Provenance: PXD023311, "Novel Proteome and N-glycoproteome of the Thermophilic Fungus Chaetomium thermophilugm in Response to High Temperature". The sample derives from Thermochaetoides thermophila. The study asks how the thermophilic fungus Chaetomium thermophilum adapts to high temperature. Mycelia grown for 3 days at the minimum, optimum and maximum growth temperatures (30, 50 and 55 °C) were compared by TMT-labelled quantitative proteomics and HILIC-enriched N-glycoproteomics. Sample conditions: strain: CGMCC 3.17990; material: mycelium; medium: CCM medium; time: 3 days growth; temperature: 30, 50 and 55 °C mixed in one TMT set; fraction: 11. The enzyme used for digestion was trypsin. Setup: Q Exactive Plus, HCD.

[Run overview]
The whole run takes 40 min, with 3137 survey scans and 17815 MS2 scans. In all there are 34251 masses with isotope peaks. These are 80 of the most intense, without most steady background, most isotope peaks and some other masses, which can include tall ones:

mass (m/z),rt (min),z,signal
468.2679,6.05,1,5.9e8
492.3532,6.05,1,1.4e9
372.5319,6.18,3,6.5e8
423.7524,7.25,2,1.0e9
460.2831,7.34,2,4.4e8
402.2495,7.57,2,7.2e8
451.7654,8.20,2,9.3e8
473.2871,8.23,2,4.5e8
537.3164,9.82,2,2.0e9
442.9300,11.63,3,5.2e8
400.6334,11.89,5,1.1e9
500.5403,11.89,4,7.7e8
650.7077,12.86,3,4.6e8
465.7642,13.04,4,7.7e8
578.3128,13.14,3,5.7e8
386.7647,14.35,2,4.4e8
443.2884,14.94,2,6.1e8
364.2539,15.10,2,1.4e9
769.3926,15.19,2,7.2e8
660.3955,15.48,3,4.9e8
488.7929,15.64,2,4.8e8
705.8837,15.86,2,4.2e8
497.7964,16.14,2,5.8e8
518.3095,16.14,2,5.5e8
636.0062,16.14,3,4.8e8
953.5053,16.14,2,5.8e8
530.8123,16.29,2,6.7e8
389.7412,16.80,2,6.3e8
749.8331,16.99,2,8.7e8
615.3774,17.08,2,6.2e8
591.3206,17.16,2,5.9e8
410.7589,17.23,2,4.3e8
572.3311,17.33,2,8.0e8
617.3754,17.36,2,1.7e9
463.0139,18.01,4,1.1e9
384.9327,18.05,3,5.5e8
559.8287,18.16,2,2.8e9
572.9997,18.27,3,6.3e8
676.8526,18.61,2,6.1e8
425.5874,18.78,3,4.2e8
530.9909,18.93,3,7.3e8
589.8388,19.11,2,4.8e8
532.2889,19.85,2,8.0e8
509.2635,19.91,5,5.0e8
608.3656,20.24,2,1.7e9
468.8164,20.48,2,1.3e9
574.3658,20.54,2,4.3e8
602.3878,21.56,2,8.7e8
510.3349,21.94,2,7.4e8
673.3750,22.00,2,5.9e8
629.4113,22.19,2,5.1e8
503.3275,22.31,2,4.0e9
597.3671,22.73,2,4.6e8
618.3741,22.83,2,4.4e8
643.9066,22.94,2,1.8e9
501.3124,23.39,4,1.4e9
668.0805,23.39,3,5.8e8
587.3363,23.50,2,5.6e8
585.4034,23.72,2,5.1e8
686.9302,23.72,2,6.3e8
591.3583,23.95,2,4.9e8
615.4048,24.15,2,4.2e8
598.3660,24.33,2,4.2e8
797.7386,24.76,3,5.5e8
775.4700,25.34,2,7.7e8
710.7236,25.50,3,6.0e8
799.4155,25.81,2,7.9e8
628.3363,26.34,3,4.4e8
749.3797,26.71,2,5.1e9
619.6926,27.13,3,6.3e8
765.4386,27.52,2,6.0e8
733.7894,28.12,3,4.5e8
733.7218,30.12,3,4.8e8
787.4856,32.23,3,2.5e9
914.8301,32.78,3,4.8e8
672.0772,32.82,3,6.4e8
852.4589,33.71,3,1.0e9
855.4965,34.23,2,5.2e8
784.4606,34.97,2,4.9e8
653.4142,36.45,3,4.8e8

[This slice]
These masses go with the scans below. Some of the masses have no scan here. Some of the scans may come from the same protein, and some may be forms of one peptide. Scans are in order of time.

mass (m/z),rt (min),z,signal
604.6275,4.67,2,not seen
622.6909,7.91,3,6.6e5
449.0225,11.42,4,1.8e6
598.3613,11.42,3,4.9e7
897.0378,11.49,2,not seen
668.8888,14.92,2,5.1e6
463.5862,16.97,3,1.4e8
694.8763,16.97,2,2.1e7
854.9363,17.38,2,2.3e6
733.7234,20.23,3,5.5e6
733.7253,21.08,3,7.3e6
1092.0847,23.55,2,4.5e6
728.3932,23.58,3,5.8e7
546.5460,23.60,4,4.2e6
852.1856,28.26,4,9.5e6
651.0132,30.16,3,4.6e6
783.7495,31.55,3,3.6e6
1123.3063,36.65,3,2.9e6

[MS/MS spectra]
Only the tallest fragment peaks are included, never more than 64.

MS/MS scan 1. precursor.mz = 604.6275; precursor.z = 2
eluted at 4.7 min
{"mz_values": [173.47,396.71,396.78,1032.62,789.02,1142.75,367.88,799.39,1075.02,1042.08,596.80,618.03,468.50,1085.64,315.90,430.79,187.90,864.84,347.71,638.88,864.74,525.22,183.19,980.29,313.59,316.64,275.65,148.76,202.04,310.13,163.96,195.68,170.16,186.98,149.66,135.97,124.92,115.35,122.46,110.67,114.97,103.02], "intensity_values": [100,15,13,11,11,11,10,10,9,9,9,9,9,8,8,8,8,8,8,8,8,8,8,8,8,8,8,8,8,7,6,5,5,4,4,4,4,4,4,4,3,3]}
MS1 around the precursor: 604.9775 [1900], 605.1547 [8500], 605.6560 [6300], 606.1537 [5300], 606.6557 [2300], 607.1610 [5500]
Assigned peaks: no ion series assigned
ID: not identified

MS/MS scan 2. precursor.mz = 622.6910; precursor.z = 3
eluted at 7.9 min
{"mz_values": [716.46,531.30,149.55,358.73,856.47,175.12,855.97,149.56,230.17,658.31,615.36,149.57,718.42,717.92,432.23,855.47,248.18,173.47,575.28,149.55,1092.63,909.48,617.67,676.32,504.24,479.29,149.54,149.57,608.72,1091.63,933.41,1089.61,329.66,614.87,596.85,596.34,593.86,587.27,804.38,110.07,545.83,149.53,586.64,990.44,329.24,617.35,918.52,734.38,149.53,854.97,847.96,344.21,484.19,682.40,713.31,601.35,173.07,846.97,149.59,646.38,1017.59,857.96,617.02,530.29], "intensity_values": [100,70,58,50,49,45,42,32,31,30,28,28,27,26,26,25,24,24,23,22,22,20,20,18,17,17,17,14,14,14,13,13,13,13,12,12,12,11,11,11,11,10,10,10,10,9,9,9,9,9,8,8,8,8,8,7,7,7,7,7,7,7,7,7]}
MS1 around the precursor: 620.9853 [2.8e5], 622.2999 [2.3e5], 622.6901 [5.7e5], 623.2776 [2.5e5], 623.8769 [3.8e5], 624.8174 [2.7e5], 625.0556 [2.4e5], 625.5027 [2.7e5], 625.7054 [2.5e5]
Assigned peaks:
y1: 175.12
y9: 909.48
y11++: 682.40
y12++: 717.92
b2: 432.23
b5++: 479.29
b7++: 596.34
prec-NH3+++: 617.02
imm H: 110.07
intact tag: 230.17
b7++ M+1: 596.85
prec-NH3+++ M+1: 617.35
y12++ M+1: 718.42
ID: (tmt)-SDAPK(tmt)PHVAASATR
Assignment confidence: 55%
Other possibilities: none
Source protein: tRNA-intron lyase (CTHT_0069270, G0SHA1, Chaetomium thermophilum), if the peptide is right

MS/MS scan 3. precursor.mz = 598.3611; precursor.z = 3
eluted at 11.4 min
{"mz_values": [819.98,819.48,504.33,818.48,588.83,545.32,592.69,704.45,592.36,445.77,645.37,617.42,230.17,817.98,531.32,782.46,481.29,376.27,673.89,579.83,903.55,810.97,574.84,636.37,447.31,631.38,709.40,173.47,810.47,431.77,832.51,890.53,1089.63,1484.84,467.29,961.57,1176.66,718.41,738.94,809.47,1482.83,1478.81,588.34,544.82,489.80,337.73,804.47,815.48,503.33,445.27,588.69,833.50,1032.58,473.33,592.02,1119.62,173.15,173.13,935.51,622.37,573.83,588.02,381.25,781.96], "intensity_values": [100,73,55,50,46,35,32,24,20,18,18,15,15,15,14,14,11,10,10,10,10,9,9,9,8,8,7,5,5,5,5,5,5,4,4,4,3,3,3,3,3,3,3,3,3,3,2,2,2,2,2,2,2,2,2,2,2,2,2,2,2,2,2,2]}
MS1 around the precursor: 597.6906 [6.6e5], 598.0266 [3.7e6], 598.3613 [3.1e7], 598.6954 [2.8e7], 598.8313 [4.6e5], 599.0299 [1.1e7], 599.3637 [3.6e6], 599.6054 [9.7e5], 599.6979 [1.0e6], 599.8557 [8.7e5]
Assigned peaks:
y1: 376.27
y2: 447.31
y3: 504.33
y4: 617.42
y5: 704.45
y6: 832.51
y7: 903.55
y8: 1032.58
y9: 1119.62
y10++: 738.94
b2++: 337.73
b3++: 381.25
b4: 890.53
b4++: 445.77
b5: 961.57
b5++: 481.29
b6: 1089.63
b6++: 545.32
b7: 1176.66
b7++: 588.83
b8++: 645.37
b9++: 673.89
b10++: 709.40
y6-NH3: 815.48
b7-H2O++: 579.83
b8-H2O++: 636.37
prec-H2O+++: 592.36
prec-NH3+++: 592.69
intact tag: 230.17
ID: (tmt)-SK(tmt)SEAQSIGAK(tmt)
Assignment confidence: 99%
Other possibilities: none
Source protein: 60S ribosomal protein l30-like protein (CTHT_0063820, G0SEI0, Chaetomium thermophilum)

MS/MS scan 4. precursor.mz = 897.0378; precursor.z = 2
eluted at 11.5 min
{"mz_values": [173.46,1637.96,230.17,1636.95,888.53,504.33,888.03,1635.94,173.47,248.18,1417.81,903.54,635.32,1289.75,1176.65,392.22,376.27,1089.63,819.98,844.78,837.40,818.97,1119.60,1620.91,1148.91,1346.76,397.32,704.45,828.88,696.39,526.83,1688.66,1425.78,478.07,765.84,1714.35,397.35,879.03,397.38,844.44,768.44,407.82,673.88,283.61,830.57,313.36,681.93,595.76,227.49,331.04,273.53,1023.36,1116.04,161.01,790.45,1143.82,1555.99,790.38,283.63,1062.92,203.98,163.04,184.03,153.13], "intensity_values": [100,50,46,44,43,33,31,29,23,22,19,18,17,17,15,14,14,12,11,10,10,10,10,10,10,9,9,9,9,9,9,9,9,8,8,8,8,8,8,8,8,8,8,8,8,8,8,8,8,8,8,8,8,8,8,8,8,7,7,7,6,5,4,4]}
Same neutral mass as scan 3, in a different charge state and at about the same time. Shared peaks include that scan's b6, b7, b9++, y1, y3, y5, y7 and y9.
Assigned peaks:
y1: 376.27
y3: 504.33
y5: 704.45
y7: 903.54
y9: 1119.60
b6: 1089.63
b7: 1176.65
b8: 1289.75
b9: 1346.76
b9++: 673.88
b10: 1417.81
prec-H2O++: 888.03
prec-NH3++: 888.53
intact tag: 230.17
ID: (tmt)-SK(tmt)SEAQSIGAK(tmt)
Assignment confidence: 98%
Other possibilities: none
Source protein: 60S ribosomal protein l30-like protein (CTHT_0063820, G0SEI0, Chaetomium thermophilum)

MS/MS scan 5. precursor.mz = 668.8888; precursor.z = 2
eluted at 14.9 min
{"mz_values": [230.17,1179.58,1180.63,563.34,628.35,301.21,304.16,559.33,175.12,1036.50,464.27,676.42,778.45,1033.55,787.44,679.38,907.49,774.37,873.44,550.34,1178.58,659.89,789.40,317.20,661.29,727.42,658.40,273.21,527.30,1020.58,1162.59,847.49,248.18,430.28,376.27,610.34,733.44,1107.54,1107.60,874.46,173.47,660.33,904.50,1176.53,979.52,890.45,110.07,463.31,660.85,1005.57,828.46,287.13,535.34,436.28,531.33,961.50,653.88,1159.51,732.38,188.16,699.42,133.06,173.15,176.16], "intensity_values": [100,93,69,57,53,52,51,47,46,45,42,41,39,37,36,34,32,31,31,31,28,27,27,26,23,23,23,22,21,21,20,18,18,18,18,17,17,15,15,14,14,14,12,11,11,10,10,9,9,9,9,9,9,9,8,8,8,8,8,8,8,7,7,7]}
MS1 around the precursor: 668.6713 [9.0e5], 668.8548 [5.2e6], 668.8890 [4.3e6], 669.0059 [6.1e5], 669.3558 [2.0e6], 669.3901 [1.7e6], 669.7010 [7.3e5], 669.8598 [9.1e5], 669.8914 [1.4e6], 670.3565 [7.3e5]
Assigned peaks:
y1: 376.27
y2: 463.31
y3: 550.34
y4: 679.38
y5: 778.45
y6: 907.49
y7: 1020.58
b1: 317.20
b2: 430.28
b3: 559.33
b4: 658.40
b5: 787.44
b6: 874.46
b7: 961.50
a3: 531.33
intact tag: 230.17
ID: (tmt)-SLEVESSK(tmt)
Assignment confidence: 99%
Other possibilities: none
Source protein: PLC-like phosphodiesterase (CTHT_0055630, G0SC23, Chaetomium thermophilum)
Probable co-eluting peptide: (tmt)-AYVIGNGEER (2+), giving y1 175.12, y2 304.16, b2 464.27, b3 563.34, y6 661.29, b4 676.42, b5 733.44, y7 774.37, b6 847.49, y8 873.44, b7 904.50, b8 1033.55, y9 1036.50, b9 1162.59

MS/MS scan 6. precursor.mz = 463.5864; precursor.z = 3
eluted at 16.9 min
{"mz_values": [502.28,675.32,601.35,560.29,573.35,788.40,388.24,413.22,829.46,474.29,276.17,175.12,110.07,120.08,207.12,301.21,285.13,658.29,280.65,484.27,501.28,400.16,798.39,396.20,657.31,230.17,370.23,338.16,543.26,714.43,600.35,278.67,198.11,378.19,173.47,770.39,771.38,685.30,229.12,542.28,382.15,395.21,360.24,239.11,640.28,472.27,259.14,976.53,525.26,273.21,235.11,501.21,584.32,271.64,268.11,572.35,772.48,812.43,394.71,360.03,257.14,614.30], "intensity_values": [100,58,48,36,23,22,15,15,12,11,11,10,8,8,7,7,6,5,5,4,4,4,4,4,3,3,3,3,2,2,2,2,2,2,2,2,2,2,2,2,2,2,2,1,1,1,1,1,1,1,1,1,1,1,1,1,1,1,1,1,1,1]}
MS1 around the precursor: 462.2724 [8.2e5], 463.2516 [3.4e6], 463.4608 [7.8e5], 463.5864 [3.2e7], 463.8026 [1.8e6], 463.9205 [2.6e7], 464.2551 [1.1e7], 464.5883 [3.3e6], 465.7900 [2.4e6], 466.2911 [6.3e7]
Assigned peaks:
y1: 175.12
y2: 276.17
y3: 413.22
y3++: 207.12
y4: 560.29
y4++: 280.65
y5: 675.32
y5++: 338.16
y6: 788.40
y6++: 394.71
b1: 301.21
b2: 388.24
b3: 502.28
b4: 601.35
b5: 714.43
b6: 829.46
b7: 976.53
y2-NH3: 259.14
y3-H2O: 395.21
y3-NH3: 396.20
y3-H2O++: 198.11
y4-H2O: 542.28
y4-NH3: 543.26
y4-H2O++: 271.64
y5-H2O: 657.31
y5-NH3: 658.29
y6-H2O: 770.39
b2-H2O: 370.23
b3-H2O: 484.27
b4-NH3: 584.32
b6-NH3: 812.43
a1: 273.21
a2: 360.24
a3: 474.29
a4: 573.35
internal LD: 229.12
internal HT: 239.11
internal FH-CO: 257.14
internal FH: 285.13
internal DFH: 400.16
internal DFHT: 501.21
imm H: 110.07
imm F: 120.08
intact tag: 230.17
ID: (tmt)-ASNVLDFHTR
Assignment confidence: 99%
Other possibilities: none
Source protein: fumarate reductase (NADH) (CTHT_0054940, G0SBV6, Chaetomium thermophilum)

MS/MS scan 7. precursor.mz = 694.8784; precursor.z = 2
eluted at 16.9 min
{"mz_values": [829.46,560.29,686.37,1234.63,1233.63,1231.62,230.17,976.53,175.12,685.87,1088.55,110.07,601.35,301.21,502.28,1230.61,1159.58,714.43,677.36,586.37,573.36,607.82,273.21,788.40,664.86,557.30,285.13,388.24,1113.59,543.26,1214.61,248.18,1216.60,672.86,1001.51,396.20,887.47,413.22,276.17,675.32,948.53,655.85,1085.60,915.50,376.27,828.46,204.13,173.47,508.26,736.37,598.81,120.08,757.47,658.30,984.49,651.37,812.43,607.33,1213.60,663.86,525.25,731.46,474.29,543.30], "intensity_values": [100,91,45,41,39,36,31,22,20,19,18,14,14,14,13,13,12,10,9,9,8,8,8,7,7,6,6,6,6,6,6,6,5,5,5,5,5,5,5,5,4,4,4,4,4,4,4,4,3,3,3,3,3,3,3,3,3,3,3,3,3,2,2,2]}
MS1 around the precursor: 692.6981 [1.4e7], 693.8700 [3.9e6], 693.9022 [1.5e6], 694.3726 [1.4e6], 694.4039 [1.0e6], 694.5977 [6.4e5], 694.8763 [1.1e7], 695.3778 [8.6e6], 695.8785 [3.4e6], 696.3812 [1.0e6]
The same neutral mass as scan 6, in a different charge state and at about the same time. The peaks in common include scan 6's b6, b7, y1, y2, y3, y4, y5 and y6.
Assigned peaks:
y1: 175.12
y2: 276.17
y3: 413.22
y4: 560.29
y5: 675.32
y6: 788.40
y7: 887.47
y8: 1001.51
y9: 1088.55
b1: 301.21
b2: 388.24
b3: 502.28
b4: 601.35
b5: 714.43
b6: 829.46
b7: 976.53
b8: 1113.59
b8++: 557.30
b9++: 607.82
y3-NH3: 396.20
y5-NH3: 658.30
y8-NH3: 984.49
b6-NH3: 812.43
b9-H2O++: 598.81
a1: 273.21
a3: 474.29
a4: 573.36
a7: 948.53
a8: 1085.60
prec-H2O++: 685.87
prec-NH3++: 686.37
internal FH: 285.13
imm H: 110.07
imm F: 120.08
intact tag: 230.17
ID: (tmt)-ASNVLDFHTR
Assignment confidence: 99%
Other possibilities: none
Source protein: fumarate reductase (NADH) (CTHT_0054940, G0SBV6, Chaetomium thermophilum)

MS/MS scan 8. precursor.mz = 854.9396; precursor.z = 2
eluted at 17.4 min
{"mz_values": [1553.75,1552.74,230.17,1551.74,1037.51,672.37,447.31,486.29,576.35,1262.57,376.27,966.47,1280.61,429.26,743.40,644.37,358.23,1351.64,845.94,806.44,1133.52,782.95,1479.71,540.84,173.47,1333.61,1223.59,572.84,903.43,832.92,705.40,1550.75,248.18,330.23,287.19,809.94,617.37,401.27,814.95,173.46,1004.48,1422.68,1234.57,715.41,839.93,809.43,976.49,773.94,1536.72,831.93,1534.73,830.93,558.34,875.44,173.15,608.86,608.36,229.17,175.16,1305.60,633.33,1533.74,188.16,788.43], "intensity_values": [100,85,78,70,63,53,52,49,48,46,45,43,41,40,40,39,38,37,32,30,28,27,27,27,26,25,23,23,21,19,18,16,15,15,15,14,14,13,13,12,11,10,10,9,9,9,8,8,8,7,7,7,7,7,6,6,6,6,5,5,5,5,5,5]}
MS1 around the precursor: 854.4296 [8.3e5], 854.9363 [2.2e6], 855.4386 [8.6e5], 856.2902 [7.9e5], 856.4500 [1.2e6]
Assigned peaks:
y1: 376.27
y2: 447.31
y3: 576.35
y4: 705.40
y5: 806.44
y6: 966.47
y7: 1037.51
y8: 1223.59
y9: 1280.61
y10: 1351.64
y11: 1422.68
b1: 287.19
b2: 358.23
b3: 429.26
b4: 486.29
b5: 672.37
b6: 743.40
b7: 903.43
b8: 1004.48
b9: 1133.52
b10: 1262.57
b11: 1333.61
y3-H2O: 558.34
y5-H2O: 788.43
a2: 330.23
a3: 401.27
a5: 644.37
a6: 715.41
a7: 875.44
a8: 976.49
a10: 1234.57
a11: 1305.60
prec-H2O++: 845.94
intact tag: 230.17
ID: (tmt)-GAAGWAC(cam)TEEAK(tmt)
Assignment confidence: 99%
Other possibilities: none
Source protein: Uncharacterized protein (CTHT_0032660, G0S589, Chaetomium thermophilum)

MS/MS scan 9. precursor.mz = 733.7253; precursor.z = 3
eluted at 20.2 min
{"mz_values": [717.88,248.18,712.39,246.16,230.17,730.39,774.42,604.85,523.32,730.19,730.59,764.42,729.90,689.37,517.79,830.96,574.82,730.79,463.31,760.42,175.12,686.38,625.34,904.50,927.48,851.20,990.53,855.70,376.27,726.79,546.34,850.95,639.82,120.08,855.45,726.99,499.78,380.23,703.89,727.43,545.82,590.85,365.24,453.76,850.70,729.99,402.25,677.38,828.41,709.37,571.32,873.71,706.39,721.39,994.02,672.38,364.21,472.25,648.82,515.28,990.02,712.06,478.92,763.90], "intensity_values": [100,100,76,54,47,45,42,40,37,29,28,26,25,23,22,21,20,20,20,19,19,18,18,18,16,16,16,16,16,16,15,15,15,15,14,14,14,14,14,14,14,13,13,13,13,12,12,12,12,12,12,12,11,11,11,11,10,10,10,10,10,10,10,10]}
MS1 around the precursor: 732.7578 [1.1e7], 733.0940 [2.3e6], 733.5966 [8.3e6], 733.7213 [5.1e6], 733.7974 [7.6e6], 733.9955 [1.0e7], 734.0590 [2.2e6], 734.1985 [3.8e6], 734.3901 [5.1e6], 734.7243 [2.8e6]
Assigned peaks:
y1: 376.27
y2: 463.31
y5: 828.41
b3++: 402.25
b5++: 523.32
b6++: 604.85
b7++: 686.38
b8++: 729.90
y3-CH4SO: 546.34
y4-CH4SO: 677.38
y5-CH4SO: 764.42
y6-CH4SO: 927.48
prec-CH4SO+++: 712.39
intact tag: 230.17
ID: (tmt)-K(tmt)SELEYYSMM(ox)SK(tmt)
Assignment confidence: 45%
Other possibilities: (tmt)-K(tmt)SELEYYSM(ox)MSK(tmt), 40%
Source protein: 60S ribosomal protein l30-like protein (CTHT_0063820, G0SEI0, Chaetomium thermophilum)

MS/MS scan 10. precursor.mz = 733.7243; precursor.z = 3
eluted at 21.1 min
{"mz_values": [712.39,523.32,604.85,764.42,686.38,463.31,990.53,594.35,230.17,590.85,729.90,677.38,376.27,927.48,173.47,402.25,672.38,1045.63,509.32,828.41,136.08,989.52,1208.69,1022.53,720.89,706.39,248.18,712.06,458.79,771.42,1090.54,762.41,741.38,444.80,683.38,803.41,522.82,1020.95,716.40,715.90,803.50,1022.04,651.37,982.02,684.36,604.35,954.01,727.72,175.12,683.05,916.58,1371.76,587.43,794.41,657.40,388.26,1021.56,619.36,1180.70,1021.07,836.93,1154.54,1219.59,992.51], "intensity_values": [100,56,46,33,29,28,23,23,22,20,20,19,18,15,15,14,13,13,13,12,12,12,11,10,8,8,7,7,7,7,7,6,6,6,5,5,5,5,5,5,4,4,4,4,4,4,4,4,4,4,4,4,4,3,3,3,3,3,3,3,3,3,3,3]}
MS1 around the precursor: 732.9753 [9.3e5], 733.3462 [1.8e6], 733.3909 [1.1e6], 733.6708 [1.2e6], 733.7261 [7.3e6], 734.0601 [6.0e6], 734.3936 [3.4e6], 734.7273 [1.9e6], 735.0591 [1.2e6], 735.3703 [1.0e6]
Assigned peaks:
y1: 376.27
y2: 463.31
y3: 594.35
y4: 741.38
y5: 828.41
y7: 1154.54
b1: 587.43
b3: 803.50
b3++: 402.25
b4: 916.58
b4++: 458.79
b5: 1045.63
b5++: 523.32
b6: 1208.69
b6++: 604.85
b7: 1371.76
b7++: 686.38
b8++: 729.90
b9++: 803.41
y4-CH4SO: 677.38
y5-CH4SO: 764.42
y6-CH4SO: 927.48
y7-CH4SO: 1090.54
y8-CH4SO: 1219.59
b8-H2O++: 720.89
b9-H2O++: 794.41
a6: 1180.70
prec-CH4SO+++: 712.39
prec-H2O+++: 727.72
imm Y: 136.08
intact tag: 230.17
ID: (tmt)-K(tmt)SELEYYSM(ox)MSK(tmt)
Assignment confidence: 99%
Other possibilities: none
Source protein: 60S ribosomal protein l30-like protein (CTHT_0063820, G0SEI0, Chaetomium thermophilum)

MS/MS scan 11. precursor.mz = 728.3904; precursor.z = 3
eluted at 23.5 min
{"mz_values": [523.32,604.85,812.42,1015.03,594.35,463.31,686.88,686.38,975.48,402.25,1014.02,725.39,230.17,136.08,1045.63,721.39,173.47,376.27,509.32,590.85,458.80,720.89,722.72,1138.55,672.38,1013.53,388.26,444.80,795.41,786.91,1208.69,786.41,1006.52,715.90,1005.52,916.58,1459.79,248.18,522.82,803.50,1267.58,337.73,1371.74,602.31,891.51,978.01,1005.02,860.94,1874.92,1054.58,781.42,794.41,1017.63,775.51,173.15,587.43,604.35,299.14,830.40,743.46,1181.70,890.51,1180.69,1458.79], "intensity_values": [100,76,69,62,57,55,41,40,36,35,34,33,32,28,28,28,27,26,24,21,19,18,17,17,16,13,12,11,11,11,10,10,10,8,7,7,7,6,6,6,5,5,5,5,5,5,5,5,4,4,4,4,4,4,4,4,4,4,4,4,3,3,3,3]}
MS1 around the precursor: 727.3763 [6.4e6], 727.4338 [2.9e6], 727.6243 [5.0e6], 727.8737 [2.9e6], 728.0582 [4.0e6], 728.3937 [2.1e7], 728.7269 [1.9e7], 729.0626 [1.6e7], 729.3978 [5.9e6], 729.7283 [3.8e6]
Relative to scan 10, this peptide measures about 16.00 Da lighter. Shared peaks include that scan's b5++, b6, b6++, b7, b7++, y1, y2 and y3. Shifted by that mass, divided by the ion's charge: scan 10's b9++ to 795.41, y4 to 725.39, y5 to 812.42, y7 to 1138.55.
Assigned peaks:
y1: 376.27
y2: 463.31
y3: 594.35
y4: 725.39
y5: 812.42
y6: 975.48
y7: 1138.55
y8: 1267.58
b1: 587.43
b2++: 337.73
b3: 803.50
b3++: 402.25
b4: 916.58
b4++: 458.80
b5: 1045.63
b5++: 523.32
b6: 1208.69
b6++: 604.85
b7: 1371.74
b7++: 686.38
b8: 1458.79
b9++: 795.41
b10++: 860.94
y5-H2O: 794.41
b8-H2O++: 720.89
b9-H2O++: 786.41
a3: 775.51
a5: 1017.63
a6: 1180.69
prec-NH3+++: 722.72
imm Y: 136.08
intact tag: 230.17
b7++ M+1: 686.88
b8-H2O++ M+1: 721.39
b9-H2O++ M+1: 786.91
a6 M+1: 1181.70
ID: (tmt)-K(tmt)SELEYYSMMSK(tmt)
Assignment confidence: 99%
Other possibilities: none
Source protein: 60S ribosomal protein l30-like protein (CTHT_0063820, G0SEI0, Chaetomium thermophilum)

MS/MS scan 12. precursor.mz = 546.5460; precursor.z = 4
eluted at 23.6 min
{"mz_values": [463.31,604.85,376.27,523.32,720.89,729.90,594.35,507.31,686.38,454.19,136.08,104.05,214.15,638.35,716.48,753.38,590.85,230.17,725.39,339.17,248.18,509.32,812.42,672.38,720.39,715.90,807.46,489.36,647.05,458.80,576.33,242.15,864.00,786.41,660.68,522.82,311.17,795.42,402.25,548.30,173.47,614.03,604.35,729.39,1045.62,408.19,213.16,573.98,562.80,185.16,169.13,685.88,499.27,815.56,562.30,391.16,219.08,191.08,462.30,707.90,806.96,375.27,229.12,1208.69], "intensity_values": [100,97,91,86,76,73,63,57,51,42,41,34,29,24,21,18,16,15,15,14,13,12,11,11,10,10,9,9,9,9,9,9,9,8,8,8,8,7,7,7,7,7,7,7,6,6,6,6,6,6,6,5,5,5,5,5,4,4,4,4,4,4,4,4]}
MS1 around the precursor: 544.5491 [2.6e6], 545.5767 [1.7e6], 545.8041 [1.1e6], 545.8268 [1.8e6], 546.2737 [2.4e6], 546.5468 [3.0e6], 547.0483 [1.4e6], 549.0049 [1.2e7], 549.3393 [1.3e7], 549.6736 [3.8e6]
Same neutral mass as scan 11, at another charge and at about the same time. The peaks in common include scan 11's b6++, b7++, b9++, y1, y2, y3, y4 and y5.
Assigned peaks:
y1: 376.27
y2: 463.31
y3: 594.35
y4: 725.39
y5: 812.42
b3++: 402.25
b4++: 458.80
b5: 1045.62
b5++: 523.32
b6: 1208.69
b6++: 604.85
b7++: 686.38
b8++: 729.90
b9++: 795.42
y3-H2O: 576.33
b8-H2O++: 720.89
b9-H2O++: 786.41
internal SM-CO: 191.08
internal SM: 219.08
imm M: 104.05
imm Y: 136.08
intact tag: 230.17
ID: (tmt)-K(tmt)SELEYYSMMSK(tmt)
Assignment confidence: 99%
Other possibilities: none
Source protein: 60S ribosomal protein l30-like protein (CTHT_0063820, G0SEI0, Chaetomium thermophilum)

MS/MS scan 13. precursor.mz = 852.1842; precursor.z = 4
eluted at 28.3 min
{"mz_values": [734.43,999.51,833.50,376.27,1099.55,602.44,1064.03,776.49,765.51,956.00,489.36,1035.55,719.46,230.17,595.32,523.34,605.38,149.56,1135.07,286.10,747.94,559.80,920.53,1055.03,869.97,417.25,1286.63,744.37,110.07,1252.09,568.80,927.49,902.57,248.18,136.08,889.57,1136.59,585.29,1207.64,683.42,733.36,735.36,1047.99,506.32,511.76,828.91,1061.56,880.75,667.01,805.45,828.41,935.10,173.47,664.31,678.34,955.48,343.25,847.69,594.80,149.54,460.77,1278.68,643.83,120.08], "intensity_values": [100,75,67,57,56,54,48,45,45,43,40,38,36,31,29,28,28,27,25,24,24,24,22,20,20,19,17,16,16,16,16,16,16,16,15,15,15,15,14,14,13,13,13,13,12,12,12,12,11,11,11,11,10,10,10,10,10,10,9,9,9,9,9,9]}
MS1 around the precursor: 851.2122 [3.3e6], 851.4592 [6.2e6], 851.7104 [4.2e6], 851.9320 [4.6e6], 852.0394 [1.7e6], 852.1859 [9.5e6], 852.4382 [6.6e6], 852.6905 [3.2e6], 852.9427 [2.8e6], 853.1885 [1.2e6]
Assigned peaks: no ion series assigned
ID: no reliable match

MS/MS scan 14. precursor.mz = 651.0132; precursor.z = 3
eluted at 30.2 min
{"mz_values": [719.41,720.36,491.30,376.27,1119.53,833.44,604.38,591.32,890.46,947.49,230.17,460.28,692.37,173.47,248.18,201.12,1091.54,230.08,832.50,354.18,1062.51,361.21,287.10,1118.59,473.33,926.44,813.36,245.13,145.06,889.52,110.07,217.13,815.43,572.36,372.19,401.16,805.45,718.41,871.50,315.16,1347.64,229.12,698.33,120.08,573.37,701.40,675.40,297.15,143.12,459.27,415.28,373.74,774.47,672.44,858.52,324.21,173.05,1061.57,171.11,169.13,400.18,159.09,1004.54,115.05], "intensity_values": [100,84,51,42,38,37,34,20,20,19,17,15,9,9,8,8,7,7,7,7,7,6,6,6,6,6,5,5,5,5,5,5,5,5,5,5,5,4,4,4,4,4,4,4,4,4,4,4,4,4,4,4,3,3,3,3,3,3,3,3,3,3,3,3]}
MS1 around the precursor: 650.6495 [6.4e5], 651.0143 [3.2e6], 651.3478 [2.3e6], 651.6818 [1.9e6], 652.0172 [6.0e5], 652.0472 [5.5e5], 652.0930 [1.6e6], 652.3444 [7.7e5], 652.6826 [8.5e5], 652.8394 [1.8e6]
Assigned peaks:
y1: 376.27
y2: 491.30
y3: 604.38
y4: 719.41
y5: 832.50
y6: 889.52
y7: 1004.54
y8: 1061.57
y9: 1118.59
b1: 361.21
b2: 460.28
b3: 591.32
b4: 720.36
b5: 833.44
b6: 890.46
b7: 947.49
b8: 1062.51
b9: 1119.53
b11: 1347.64
y4-H2O: 701.40
y6-H2O: 871.50
b5-H2O: 815.43
a4: 692.37
a5: 805.45
a9: 1091.54
internal GG: 115.05
internal IG-CO: 143.12
internal GN(deam)-CO: 145.06
internal IG: 171.11
internal GN(deam): 173.05
internal ID-CO: 201.12
internal ID: 229.12
internal GGN(deam): 230.08
internal GGN(deam)G: 287.10
internal N(deam)GID: 401.16
intact tag: 230.17
ID: (tmt)-MVMEIGGN(deam)GIDLDK(tmt)
Assignment confidence: 99%
Other possibilities: none
Source protein: fumarate reductase (NADH) (CTHT_0054940, G0SBV6, Chaetomium thermophilum)

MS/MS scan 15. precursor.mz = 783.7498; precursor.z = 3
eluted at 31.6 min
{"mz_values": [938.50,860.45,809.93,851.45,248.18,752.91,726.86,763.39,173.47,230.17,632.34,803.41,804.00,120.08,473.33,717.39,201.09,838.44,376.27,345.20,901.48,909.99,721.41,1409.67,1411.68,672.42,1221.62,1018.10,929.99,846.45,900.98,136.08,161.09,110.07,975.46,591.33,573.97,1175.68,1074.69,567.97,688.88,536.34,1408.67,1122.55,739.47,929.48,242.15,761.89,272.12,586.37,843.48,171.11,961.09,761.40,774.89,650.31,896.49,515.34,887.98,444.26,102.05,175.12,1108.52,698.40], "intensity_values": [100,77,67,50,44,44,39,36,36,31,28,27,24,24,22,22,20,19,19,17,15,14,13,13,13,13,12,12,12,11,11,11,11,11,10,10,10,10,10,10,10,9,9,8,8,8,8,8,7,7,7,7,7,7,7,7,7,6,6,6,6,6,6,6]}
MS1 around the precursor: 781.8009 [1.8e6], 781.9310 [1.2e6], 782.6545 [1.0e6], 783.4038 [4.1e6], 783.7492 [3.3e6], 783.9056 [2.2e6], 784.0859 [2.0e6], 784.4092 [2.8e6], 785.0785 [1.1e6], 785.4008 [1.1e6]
Assigned peaks: no ion series assigned
ID: unknown

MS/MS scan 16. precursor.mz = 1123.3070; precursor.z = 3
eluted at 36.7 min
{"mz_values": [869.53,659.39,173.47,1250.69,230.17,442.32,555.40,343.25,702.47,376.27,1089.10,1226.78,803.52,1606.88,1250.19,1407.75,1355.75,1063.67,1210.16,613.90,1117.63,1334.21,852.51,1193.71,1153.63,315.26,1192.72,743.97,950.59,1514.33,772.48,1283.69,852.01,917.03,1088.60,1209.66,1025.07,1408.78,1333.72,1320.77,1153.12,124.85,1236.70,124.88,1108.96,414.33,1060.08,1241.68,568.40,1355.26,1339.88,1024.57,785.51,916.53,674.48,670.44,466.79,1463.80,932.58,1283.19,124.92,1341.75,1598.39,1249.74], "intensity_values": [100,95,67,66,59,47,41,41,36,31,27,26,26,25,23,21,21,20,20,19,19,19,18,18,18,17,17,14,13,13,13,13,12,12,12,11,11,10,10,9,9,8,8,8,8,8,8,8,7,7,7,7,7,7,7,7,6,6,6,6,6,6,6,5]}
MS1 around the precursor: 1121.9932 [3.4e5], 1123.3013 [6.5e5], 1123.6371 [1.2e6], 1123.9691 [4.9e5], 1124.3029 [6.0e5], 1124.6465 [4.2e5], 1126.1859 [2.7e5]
Assigned peaks:
y1: 376.27
y4: 659.39
y5: 772.48
y6: 869.53
y7: 1226.78
y7++: 613.90
y8: 1339.88
y8++: 670.44
y9++: 743.97
y11++: 852.01
y12++: 916.53
y14++: 1024.57
y15++: 1060.08
y16++: 1088.60
y17++: 1153.12
y18++: 1209.66
y19++: 1283.19
y20++: 1333.72
y22++: 1463.80
b1: 343.25
b2: 442.32
b3: 555.40
b4: 702.47
b5: 803.52
b6: 950.59
b7: 1063.67
b8: 1192.72
b9: 1249.74
b10: 1320.77
b18++: 1250.19
b20++: 1355.26
b5-H2O: 785.51
b6-H2O: 932.58
b18-NH3++: 1241.68
a1: 315.26
a2: 414.33
a4: 674.48
prec-NH3+++: 1117.63
internal IK(tmt)P: 568.40
intact tag: 230.17
y11++ M+1: 852.51
y12++ M+1: 917.03
y14++ M+1: 1025.07
y16++ M+1: 1089.10
y17++ M+1: 1153.63
b8 M+1: 1193.71
y18++ M+1: 1210.16
b18++ M+1: 1250.69
y19++ M+1: 1283.69
y20++ M+1: 1334.21
b20++ M+1: 1355.75
ID: (tmt)-LVLFTFLEGASEESEFIK(tmt)PLPGEK(tmt)
Assignment confidence: 99%
Other possibilities: none
Source protein: Cell division control protein 73 C-terminal domain-containing protein (CTHT_0033180, G0S5J5, Chaetomium thermophilum)

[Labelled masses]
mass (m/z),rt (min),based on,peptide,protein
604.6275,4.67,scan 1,unassigned,-
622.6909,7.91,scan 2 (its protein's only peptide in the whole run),(tmt)-SDAPK(tmt)PHVAASATR (uncertain),"tRNA-intron lyase (G0SHA1), if the peptide is right (rests on one peptide)"
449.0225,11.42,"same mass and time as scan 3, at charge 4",(tmt)-SK(tmt)SEAQSIGAK(tmt),60S ribosomal protein l30-like protein (G0SEI0)
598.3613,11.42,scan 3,(tmt)-SK(tmt)SEAQSIGAK(tmt),60S ribosomal protein l30-like protein (G0SEI0)
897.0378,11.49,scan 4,(tmt)-SK(tmt)SEAQSIGAK(tmt),60S ribosomal protein l30-like protein (G0SEI0)
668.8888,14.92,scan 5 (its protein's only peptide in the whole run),(tmt)-SLEVESSK(tmt),PLC-like phosphodiesterase (G0SC23) (rests on one peptide)
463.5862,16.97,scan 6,(tmt)-ASNVLDFHTR,fumarate reductase (NADH) (G0SBV6)
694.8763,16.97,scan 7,(tmt)-ASNVLDFHTR,fumarate reductase (NADH) (G0SBV6)
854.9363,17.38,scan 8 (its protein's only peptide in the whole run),(tmt)-GAAGWAC(cam)TEEAK(tmt),Uncharacterized protein (G0S589) (rests on one peptide)
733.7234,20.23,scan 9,(tmt)-K(tmt)SELEYYSMM(ox)SK(tmt) (site uncertain),60S ribosomal protein l30-like protein (G0SEI0)
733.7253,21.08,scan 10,(tmt)-K(tmt)SELEYYSM(ox)MSK(tmt),60S ribosomal protein l30-like protein (G0SEI0)
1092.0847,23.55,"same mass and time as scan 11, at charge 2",(tmt)-K(tmt)SELEYYSMMSK(tmt),60S ribosomal protein l30-like protein (G0SEI0)
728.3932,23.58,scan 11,(tmt)-K(tmt)SELEYYSMMSK(tmt),60S ribosomal protein l30-like protein (G0SEI0)
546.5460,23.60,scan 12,(tmt)-K(tmt)SELEYYSMMSK(tmt),60S ribosomal protein l30-like protein (G0SEI0)
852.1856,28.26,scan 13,unassigned,-
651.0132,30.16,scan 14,(tmt)-MVMEIGGN(deam)GIDLDK(tmt),fumarate reductase (NADH) (G0SBV6)
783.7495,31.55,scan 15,unassigned,-
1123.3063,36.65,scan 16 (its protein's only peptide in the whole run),(tmt)-LVLFTFLEGASEESEFIK(tmt)PLPGEK(tmt),Cell division control protein 73 C-terminal domain-containing protein (G0S5J5) (rests on one peptide)

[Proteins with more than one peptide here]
- Scans 3, 4, 9, 10, 11 and 12: 2 peptides of 60S ribosomal protein l30-like protein (CTHT_0063820, G0SEI0, Chaetomium thermophilum). These scans cover residues 6-16 and 56-67 of its 108 residues.
- Scans 6, 7 and 14: 2 peptides of fumarate reductase (NADH) (CTHT_0054940, G0SBV6, Chaetomium thermophilum). These scans cover residues 232-245 and 319-328 of its 624 residues.